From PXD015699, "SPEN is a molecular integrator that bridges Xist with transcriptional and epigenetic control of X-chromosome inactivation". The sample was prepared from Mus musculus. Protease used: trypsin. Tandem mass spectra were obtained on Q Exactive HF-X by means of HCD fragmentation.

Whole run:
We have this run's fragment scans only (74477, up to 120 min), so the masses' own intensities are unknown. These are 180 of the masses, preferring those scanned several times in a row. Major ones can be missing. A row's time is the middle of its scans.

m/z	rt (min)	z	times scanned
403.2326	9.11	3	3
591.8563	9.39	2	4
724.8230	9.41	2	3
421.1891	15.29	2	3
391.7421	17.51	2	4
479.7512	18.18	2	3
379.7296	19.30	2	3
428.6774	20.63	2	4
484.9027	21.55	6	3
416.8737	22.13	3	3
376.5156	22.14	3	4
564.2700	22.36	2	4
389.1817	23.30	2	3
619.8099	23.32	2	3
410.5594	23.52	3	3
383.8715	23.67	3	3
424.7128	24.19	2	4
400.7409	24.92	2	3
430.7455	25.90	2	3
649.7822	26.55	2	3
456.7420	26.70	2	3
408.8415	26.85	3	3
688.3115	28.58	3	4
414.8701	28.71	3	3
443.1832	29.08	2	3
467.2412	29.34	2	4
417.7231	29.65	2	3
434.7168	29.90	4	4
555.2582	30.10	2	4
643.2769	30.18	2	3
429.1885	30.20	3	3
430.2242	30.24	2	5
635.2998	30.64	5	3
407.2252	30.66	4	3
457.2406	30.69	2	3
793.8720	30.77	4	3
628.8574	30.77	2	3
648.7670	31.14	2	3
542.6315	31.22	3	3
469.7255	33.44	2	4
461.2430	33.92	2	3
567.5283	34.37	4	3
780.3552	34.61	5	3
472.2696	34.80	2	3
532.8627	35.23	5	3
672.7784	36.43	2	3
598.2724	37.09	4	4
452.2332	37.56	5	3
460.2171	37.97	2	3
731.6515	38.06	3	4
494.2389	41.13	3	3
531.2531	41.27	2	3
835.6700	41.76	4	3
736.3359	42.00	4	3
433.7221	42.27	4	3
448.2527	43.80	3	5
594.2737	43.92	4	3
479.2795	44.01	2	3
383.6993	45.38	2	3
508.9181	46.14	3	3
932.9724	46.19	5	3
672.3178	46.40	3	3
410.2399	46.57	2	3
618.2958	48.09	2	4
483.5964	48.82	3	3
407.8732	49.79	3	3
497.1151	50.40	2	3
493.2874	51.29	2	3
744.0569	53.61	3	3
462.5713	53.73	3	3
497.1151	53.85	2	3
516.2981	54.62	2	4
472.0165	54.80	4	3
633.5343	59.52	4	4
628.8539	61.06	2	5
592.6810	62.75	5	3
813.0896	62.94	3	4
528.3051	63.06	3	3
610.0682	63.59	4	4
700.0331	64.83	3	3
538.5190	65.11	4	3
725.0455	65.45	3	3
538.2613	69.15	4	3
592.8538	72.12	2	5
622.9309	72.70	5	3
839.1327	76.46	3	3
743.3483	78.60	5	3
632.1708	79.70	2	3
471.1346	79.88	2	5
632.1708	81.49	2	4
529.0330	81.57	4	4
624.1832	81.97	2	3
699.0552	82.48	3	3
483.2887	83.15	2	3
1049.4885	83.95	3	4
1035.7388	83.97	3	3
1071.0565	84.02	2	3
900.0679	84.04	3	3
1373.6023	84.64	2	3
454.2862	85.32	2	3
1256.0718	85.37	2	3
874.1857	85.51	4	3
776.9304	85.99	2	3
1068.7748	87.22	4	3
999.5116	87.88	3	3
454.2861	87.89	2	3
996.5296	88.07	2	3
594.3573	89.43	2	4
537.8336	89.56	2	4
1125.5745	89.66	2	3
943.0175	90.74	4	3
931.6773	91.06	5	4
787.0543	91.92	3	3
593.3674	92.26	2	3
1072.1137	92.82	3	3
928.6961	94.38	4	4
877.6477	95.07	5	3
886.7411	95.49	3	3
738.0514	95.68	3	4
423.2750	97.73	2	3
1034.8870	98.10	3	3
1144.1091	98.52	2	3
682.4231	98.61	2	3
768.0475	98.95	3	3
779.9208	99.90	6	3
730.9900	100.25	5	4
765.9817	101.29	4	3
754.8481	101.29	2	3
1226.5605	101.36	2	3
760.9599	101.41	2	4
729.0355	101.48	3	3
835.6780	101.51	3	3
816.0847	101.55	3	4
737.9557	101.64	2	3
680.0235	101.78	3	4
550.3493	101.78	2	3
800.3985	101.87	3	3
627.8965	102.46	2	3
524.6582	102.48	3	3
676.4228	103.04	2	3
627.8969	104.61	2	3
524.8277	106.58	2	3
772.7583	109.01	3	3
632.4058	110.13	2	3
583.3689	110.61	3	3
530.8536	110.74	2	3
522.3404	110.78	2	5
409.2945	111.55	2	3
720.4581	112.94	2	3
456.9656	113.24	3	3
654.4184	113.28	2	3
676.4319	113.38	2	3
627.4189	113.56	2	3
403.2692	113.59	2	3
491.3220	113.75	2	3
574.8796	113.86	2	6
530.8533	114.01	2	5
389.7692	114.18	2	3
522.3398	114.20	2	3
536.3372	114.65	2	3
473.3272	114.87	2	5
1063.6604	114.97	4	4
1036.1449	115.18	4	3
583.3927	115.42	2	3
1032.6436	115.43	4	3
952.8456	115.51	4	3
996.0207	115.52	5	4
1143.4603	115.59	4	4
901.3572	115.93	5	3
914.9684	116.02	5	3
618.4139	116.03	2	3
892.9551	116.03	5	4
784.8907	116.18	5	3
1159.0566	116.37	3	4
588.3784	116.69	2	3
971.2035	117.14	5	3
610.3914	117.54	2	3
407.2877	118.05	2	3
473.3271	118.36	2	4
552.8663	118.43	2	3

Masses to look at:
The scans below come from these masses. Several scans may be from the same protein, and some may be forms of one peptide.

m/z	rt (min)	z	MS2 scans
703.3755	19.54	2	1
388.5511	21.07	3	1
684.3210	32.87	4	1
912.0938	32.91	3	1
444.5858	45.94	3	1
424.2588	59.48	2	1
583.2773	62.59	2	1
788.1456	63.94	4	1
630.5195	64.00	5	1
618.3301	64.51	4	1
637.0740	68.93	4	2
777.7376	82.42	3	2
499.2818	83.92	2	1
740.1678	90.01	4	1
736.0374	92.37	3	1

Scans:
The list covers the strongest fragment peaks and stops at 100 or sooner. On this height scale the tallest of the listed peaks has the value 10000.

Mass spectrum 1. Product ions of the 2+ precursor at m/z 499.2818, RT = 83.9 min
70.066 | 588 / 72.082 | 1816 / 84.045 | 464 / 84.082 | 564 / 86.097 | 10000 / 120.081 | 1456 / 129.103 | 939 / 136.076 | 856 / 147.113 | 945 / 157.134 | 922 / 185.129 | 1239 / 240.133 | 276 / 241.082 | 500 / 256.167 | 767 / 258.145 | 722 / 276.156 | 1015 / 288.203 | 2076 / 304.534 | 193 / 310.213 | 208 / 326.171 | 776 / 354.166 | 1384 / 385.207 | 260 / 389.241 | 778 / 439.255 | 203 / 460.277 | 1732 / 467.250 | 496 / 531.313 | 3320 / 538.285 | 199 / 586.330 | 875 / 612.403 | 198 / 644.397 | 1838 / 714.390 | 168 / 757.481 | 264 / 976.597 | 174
Assignment: unidentified

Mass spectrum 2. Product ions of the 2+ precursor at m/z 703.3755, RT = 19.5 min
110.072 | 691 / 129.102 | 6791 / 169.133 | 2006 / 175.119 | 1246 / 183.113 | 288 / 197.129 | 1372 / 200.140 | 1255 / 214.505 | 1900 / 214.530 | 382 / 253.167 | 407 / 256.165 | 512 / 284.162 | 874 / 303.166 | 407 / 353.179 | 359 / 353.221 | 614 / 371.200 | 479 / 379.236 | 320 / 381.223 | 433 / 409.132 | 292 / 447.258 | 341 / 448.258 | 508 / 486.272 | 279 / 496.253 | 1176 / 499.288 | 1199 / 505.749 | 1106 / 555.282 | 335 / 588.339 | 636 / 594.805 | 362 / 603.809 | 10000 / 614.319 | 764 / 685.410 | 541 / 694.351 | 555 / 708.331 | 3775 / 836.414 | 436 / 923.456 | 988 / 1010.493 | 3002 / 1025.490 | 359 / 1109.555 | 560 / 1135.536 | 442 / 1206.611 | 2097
Assignment: AKPVSSKPDSAYR
Confidence in the match: near certain
Protein: Fatty acid CoA ligase Acsl3 (Acsl3, Q9CZW4)
What each peak is: {"175.119": "y1", "496.253": "y4", "708.331": "y6", "923.456": "y8", "1010.493": "y9", "505.749": "y9^2", "1109.555": "y10", "555.282": "y10^2", "1206.611": "y11", "603.809": "y11^2", "200.140": "b2", "594.805": "y11-18^2", "183.113": "b2-17", "379.236": "b4-17", "169.133": "internal PV-28", "197.129": "internal PV", "284.162": "internal PVS", "303.166": "internal SSK", "499.288": "internal PVSSK"}

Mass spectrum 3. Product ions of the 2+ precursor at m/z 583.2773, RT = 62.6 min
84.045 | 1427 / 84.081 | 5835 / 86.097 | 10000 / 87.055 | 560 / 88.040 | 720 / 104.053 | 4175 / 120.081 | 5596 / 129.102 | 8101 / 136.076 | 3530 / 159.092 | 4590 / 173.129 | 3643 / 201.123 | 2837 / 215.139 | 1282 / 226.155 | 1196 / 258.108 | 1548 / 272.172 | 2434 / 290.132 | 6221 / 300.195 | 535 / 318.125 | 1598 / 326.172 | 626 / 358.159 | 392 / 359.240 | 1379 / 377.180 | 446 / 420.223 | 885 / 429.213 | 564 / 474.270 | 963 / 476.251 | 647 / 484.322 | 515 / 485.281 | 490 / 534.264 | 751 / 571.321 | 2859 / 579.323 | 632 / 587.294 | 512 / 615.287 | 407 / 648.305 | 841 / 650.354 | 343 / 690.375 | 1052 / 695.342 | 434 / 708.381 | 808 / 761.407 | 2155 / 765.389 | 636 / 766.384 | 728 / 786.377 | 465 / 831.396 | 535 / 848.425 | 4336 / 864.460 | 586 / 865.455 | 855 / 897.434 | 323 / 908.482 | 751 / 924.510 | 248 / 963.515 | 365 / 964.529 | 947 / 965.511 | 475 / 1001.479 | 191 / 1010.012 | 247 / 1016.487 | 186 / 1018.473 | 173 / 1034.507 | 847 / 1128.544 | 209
Assignment: MWSLNNWSK
Confidence in the match: near certain
Protein: U3 small nucleolar RNA-associated protein 25 homolog (Utp25, Q8BTT6)
What each peak is: {"420.223": "y3", "534.264": "y4", "648.305": "y5", "761.407": "y6", "848.425": "y7", "1034.507": "y8", "318.125": "b2", "129.102": "y1-18", "831.396": "y7-17", "1016.487": "y8-18", "290.132": "a2", "84.081": "imm K-17", "86.097": "imm L/I", "87.055": "imm N", "104.053": "imm M", "159.092": "imm W"}

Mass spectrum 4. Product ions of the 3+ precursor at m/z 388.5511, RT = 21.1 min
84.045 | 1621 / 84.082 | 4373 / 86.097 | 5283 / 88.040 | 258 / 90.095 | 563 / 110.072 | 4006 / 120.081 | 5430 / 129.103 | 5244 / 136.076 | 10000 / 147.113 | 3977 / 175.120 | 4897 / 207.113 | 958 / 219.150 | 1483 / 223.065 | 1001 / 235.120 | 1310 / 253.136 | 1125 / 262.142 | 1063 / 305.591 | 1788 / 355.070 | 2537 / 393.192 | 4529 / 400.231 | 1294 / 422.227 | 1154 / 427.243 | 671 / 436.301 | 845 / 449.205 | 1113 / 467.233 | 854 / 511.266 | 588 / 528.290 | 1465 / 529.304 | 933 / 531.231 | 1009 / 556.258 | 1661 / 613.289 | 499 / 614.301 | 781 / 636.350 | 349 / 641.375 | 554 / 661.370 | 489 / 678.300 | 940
Assignment: RQHTLQAPGR
Confidence in the match: near certain
Protein: Heat shock 70 kDa protein 14 (Hspa14, Q99M31)
What each peak is: {"175.120": "y1", "400.231": "y4", "528.290": "y5", "641.375": "y6", "422.227": "b3", "262.142": "b4^2", "511.266": "y5-17", "253.136": "b4-18^2", "84.045": "imm Q-17", "86.097": "imm L/I", "110.072": "imm H"}

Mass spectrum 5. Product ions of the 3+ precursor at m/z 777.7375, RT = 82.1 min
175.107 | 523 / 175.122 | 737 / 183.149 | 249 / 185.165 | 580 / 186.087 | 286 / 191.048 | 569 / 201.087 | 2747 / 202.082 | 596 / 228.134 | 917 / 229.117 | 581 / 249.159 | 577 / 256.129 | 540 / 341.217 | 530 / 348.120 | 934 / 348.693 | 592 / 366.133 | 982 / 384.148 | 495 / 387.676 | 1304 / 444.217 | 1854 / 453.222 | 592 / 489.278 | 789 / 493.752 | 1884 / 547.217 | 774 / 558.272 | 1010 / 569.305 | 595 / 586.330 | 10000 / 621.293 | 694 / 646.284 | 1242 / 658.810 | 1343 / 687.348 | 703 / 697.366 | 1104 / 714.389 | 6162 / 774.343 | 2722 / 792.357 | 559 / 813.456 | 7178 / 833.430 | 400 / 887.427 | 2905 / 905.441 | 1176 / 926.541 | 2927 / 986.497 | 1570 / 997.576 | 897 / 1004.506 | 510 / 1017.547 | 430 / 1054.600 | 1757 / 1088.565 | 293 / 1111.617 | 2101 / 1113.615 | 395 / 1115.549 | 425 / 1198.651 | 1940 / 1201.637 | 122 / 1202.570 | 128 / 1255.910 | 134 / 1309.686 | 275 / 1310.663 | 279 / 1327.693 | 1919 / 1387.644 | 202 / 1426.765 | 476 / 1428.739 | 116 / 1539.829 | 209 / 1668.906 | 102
Assignment: no reliable match

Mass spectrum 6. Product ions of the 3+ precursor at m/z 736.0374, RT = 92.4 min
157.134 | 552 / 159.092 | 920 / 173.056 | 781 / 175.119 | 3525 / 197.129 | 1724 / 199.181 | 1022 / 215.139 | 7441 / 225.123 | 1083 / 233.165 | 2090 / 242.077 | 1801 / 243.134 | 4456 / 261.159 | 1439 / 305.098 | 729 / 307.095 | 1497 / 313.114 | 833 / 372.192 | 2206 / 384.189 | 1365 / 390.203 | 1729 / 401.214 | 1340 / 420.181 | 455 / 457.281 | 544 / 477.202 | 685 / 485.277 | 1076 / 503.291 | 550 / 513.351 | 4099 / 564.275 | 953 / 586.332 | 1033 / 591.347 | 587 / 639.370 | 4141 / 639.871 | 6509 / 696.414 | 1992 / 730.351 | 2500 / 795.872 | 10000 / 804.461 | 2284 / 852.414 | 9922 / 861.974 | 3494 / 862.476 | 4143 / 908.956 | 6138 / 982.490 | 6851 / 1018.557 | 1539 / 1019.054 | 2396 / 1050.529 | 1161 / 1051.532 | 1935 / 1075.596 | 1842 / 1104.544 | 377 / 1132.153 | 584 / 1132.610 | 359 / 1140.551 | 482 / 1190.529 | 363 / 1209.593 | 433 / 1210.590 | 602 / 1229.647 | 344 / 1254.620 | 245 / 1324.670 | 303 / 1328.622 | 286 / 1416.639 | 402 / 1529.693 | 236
Assignment: ELFLIMNSYRDLFYPER
Confidence in the match: near certain
Protein: U3 small nucleolar RNA-associated protein 25 homolog (Utp25, Q8BTT6)
What each peak is: {"175.119": "y1", "401.214": "y3", "564.275": "y4", "730.351": "y11^2", "795.872": "y12^2", "852.414": "y13^2", "908.956": "y14^2", "982.490": "y15^2", "243.134": "b2", "390.203": "b3", "503.291": "b4", "384.189": "y3-17", "1328.622": "y10-17", "225.123": "b2-18", "372.192": "b3-18", "485.277": "b4-18", "215.139": "a2", "233.165": "internal LF-28", "261.159": "internal LF"}

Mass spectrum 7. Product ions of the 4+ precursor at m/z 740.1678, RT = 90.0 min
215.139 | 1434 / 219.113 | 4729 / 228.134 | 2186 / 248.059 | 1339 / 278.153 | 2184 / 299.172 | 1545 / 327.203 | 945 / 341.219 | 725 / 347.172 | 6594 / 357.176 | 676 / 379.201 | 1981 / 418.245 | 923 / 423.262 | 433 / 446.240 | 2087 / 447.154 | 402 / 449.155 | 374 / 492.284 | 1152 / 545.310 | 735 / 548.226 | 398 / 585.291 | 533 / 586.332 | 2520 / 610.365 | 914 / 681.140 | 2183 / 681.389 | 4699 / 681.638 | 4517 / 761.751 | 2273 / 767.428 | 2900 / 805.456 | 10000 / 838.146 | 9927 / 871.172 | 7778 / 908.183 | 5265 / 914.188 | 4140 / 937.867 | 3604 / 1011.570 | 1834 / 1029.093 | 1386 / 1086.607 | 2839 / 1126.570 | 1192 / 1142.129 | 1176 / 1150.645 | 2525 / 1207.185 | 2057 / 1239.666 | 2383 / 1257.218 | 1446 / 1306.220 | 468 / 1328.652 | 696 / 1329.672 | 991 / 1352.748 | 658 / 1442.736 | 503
Assignment: FAQVVLQDLDKKENGLRDILAVLTMK
Confidence in the match: very likely
Protein: Heat shock 70 kDa protein 14 (Hspa14, Q99M31)
What each peak is: {"278.153": "y2", "379.201": "y3", "492.284": "y4", "610.365": "y16^3", "1029.093": "y18^2", "1086.607": "y19^2", "1150.645": "y20^2", "767.428": "y20^3", "1207.185": "y21^2", "838.146": "y22^3", "871.172": "y23^3", "219.113": "b2", "347.172": "b3", "446.240": "b4", "545.310": "b5", "1142.129": "y20-17^2", "1239.666": "b11-18", "418.245": "a4", "215.139": "internal LT", "228.134": "internal QV", "299.172": "internal AQV", "327.203": "internal QVV", "341.219": "internal VLQ", "357.176": "internal LQD"}

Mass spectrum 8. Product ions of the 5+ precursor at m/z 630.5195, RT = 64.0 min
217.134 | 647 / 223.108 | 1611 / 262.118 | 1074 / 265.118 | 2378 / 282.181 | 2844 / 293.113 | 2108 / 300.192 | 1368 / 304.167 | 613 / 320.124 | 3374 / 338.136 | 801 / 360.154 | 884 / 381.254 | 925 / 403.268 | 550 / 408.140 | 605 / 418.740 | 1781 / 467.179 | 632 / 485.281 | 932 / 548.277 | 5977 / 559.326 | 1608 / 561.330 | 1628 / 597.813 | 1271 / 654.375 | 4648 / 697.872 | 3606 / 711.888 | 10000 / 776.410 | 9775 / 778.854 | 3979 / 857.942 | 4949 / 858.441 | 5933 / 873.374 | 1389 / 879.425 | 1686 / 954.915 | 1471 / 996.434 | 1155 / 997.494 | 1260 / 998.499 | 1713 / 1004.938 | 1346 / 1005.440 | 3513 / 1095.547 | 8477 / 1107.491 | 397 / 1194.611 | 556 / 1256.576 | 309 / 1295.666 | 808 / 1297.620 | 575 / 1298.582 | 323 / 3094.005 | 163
Assignment: MKETAHSVLGSDANDVVVTVPFDFGEKQK
Confidence in the match: very likely
Protein: Heat shock 70 kDa protein 14 (Hspa14, Q99M31)
What each peak is: {"403.268": "y3", "998.499": "y8", "1095.547": "y9", "548.277": "y9^2", "1194.611": "y10", "597.813": "y10^2", "1295.666": "y11", "697.872": "y12^2", "997.494": "b9", "1256.576": "b12", "778.854": "b15^2", "282.181": "internal SVL-18", "300.192": "internal SVL", "320.124": "internal DFG", "360.154": "internal PFD"}

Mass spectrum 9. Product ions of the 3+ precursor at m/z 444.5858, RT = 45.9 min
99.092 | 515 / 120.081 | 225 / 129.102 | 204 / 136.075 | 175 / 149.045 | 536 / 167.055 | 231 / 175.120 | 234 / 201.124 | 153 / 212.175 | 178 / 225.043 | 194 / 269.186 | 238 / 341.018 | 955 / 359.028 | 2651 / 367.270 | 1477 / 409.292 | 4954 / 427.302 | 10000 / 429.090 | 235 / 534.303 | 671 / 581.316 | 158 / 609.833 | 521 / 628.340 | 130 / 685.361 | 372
Assignment: LGSLRVGDPVYR
Confidence in the match: very likely
Protein: Mitochondrial amidoxime reducing component 2 (Mtarc2, Q922Q1)
What each peak is: {"175.120": "y1", "534.303": "y4", "581.316": "y10^2", "609.833": "y11^2", "136.075": "imm Y"}

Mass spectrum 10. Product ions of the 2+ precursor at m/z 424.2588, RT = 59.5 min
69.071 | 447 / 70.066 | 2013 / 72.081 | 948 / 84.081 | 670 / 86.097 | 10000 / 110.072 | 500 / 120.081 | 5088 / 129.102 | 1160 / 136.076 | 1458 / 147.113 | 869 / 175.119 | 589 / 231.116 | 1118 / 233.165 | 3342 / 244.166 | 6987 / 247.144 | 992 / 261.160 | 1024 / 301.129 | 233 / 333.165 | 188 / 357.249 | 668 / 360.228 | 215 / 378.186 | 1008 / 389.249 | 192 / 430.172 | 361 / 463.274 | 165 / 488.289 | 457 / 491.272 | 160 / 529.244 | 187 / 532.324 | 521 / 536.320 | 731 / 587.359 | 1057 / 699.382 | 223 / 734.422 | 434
Assignment: IFVMIPK
Confidence in the match: near certain
Protein: RNA-binding protein 45 (Rbm45, Q8BHN5)
What each peak is: {"147.113": "y1", "244.166": "y2", "357.249": "y3", "488.289": "y4", "587.359": "y5", "734.422": "y6", "261.160": "b2", "360.228": "b3", "491.272": "b4", "129.102": "y1-18", "233.165": "a2", "463.274": "a4", "231.116": "internal VM", "247.144": "internal FV", "378.186": "internal FVM", "70.066": "imm P", "72.081": "imm V", "84.081": "imm K-17", "86.097": "imm L/I", "120.081": "imm F"}

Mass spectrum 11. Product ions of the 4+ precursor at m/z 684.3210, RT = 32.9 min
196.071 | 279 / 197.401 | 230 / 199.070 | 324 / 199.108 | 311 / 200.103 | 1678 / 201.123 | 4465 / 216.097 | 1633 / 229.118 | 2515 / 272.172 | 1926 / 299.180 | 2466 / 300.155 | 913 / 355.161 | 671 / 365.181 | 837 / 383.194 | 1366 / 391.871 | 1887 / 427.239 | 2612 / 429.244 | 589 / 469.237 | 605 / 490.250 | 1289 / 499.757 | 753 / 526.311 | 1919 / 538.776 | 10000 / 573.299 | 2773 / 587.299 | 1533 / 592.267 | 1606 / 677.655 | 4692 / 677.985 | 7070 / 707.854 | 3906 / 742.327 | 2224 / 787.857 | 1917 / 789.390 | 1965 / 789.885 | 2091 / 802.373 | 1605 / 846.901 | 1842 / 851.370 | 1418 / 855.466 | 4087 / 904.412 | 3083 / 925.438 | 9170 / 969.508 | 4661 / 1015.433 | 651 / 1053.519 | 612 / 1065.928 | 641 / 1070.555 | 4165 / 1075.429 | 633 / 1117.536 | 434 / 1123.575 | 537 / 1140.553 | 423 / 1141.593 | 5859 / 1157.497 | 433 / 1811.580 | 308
Assignment: NKVSGSPEQDDYSSGRQEALGQEPR
Confidence in the match: very likely
Protein: RNA-binding protein 45 (Rbm45, Q8BHN5)
What each peak is: {"272.172": "y2", "707.854": "y13^2", "789.390": "y14^2", "846.901": "y15^2", "904.412": "y16^2", "429.244": "b4", "573.299": "b6", "1157.497": "b11", "469.237": "b5-17", "789.885": "y14^2 iso1"}

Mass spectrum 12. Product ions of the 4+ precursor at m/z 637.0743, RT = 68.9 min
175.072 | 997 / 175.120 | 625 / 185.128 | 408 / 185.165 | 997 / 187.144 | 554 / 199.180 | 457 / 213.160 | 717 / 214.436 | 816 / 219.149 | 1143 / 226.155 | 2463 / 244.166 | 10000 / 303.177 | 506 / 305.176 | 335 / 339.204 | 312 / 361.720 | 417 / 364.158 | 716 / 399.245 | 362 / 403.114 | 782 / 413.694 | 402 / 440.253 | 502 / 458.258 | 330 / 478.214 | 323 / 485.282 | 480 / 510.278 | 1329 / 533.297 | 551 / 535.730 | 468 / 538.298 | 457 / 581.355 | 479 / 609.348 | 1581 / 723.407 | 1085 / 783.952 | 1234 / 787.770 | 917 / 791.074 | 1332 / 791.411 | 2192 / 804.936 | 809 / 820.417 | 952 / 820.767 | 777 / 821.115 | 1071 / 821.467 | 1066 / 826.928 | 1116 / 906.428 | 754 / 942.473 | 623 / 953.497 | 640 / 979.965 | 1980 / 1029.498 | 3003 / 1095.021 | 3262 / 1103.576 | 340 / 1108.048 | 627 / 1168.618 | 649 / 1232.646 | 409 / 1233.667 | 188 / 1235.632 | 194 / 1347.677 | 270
Assignment: SSGSHRDVEDEELTRIFVMIPK
Confidence in the match: very likely
Protein: RNA-binding protein 45 (Rbm45, Q8BHN5)
What each peak is: {"244.166": "y2", "791.074": "y20^3", "175.072": "b2", "364.158": "b7^2", "413.694": "b8^2", "478.214": "b9^2", "535.730": "b10^2", "906.428": "b16^2", "979.965": "b17^2", "1029.498": "b18^2", "1095.021": "b19^2", "226.155": "y2-18", "791.411": "y20^3 iso1"}

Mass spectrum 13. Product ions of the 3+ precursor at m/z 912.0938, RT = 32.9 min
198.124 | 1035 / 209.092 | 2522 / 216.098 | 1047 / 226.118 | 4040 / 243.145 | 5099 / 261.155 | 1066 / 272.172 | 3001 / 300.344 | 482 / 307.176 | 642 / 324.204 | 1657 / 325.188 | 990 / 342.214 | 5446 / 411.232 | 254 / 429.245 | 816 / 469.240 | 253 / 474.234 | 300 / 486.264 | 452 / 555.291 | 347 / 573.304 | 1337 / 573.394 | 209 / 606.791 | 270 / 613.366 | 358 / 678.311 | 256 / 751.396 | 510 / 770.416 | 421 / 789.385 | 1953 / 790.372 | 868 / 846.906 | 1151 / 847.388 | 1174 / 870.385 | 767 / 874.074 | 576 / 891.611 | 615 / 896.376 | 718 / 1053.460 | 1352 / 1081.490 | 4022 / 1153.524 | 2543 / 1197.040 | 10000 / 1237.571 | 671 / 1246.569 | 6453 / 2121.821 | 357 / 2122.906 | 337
The same neutral mass as scan 11, at another charge and at about the same time. Shared peaks include scan 11's b4, b6, y2, y14^2 and y15^2.
Assignment: NKVSGSPEQDDYSSGRQEALGQEPR
Confidence in the match: very likely
Protein: RNA-binding protein 45 (Rbm45, Q8BHN5)
What each peak is: {"272.172": "y2", "770.416": "y7", "789.385": "y14^2", "846.906": "y15^2", "1081.490": "y19^2", "1153.524": "y21^2", "1197.040": "y22^2", "1246.569": "y23^2", "874.074": "y24^3", "243.145": "b2", "342.214": "b3", "429.245": "b4", "486.264": "b5", "573.304": "b6", "1237.571": "y23-18^2", "226.118": "b2-17", "324.204": "b3-18", "325.188": "b3-17", "411.232": "b4-18", "469.240": "b5-17", "555.291": "b6-18"}

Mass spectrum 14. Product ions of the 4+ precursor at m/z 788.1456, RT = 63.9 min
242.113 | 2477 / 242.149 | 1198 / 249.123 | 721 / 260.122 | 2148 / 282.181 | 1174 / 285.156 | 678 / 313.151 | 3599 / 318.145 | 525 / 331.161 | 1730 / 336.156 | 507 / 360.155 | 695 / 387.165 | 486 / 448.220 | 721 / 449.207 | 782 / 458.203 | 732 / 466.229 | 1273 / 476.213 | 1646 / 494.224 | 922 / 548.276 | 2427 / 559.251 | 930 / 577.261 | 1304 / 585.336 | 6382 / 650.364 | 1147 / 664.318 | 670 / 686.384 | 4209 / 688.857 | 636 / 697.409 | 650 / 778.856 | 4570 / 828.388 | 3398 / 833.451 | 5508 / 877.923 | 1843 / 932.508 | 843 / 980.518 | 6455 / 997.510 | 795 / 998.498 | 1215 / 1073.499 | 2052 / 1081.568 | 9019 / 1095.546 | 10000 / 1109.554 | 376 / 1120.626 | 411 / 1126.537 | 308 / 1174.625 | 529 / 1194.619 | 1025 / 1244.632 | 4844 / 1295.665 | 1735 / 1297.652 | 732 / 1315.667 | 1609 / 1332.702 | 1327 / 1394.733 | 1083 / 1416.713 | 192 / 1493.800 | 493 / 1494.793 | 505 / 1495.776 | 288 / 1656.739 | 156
Assignment: MKETAHSVLGSDANDVVVTVPFDFGEKQK as its M+1 isotope
Confidence in the match: very likely
Protein: Heat shock 70 kDa protein 14 (Hspa14, Q99M31)
What each peak is: {"998.498": "y8", "1095.546": "y9", "548.276": "y9^2", "1194.619": "y10", "1295.665": "y11", "1394.733": "y12", "1493.800": "y13", "997.510": "b9", "664.318": "b13^2", "778.856": "b15^2", "828.388": "b16^2", "877.923": "b17^2", "688.857": "y12-18^2", "360.155": "internal PFD", "1494.793": "y13 iso1"}

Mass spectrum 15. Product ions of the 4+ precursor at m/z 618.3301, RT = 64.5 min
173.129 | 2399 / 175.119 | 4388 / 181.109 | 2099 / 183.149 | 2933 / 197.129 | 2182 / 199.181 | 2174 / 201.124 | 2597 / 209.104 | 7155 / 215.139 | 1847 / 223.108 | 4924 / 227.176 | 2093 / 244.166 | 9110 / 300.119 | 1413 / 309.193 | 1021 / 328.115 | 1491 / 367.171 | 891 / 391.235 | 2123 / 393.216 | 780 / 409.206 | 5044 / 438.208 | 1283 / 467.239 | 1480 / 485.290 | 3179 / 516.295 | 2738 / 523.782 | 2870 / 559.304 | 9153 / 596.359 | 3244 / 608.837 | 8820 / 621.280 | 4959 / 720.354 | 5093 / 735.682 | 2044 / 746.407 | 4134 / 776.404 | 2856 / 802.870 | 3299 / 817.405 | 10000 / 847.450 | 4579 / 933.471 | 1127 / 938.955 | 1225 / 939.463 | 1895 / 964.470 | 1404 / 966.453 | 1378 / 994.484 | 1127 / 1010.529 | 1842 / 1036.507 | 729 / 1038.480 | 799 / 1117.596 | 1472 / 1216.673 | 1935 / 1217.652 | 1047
Assignment: AHSKPLPSDIAVIMYTSGSTGIPK
Confidence in the match: very likely
Protein: Fatty acid CoA ligase Acsl3 (Acsl3, Q9CZW4)
What each peak is: {"244.166": "y2", "746.407": "y8", "847.450": "y9", "1010.529": "y10", "209.104": "b2", "933.471": "b9", "467.239": "b9^2", "523.782": "b10^2", "1117.596": "b11", "559.304": "b11^2", "1216.673": "b12", "608.837": "b12^2", "181.109": "a2", "300.119": "internal PSD"}

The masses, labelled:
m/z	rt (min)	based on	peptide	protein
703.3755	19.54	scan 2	AKPVSSKPDSAYR	Acsl3
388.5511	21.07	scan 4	RQHTLQAPGR	Hspa14
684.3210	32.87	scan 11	NKVSGSPEQDDYSSGRQEALGQEPR	Rbm45
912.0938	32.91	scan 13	NKVSGSPEQDDYSSGRQEALGQEPR	Rbm45
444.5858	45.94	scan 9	LGSLRVGDPVYR	Mtarc2
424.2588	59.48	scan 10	IFVMIPK	Rbm45
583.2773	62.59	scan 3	MWSLNNWSK	Utp25
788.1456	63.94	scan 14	MKETAHSVLGSDANDVVVTVPFDFGEKQK as its M+1 isotope	Hspa14
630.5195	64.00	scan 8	MKETAHSVLGSDANDVVVTVPFDFGEKQK	Hspa14
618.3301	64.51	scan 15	AHSKPLPSDIAVIMYTSGSTGIPK	Acsl3
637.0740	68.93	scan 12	SSGSHRDVEDEELTRIFVMIPK	Rbm45
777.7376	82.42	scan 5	not assigned	-
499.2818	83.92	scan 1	not assigned	-
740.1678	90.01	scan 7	FAQVVLQDLDKKENGLRDILAVLTMK	Hspa14
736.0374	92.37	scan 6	ELFLIMNSYRDLFYPER	Utp25

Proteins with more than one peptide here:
- Scans 2 and 15: 2 peptides of Fatty acid CoA ligase Acsl3 (Acsl3, Q9CZW4). These scans cover residues 57-69 and 272-295 of its 720 residues.
- Scans 3 and 6: 2 peptides of U3 small nucleolar RNA-associated protein 25 homolog (Utp25, Q8BTT6). These scans cover residues 297-313 and 534-542 of its 772 residues.
- Scans 4, 7, 8 and 14: 3 peptides of Heat shock 70 kDa protein 14 (Hspa14, Q99M31). These scans cover residues 124-152, 426-435 and 458-483 of its 509 residues.
- Scans 10, 11, 12 and 13: 3 peptides of RNA-binding protein 45 (Rbm45, Q8BHN5). These scans cover residues 108-129 and 194-218 of its 476 residues.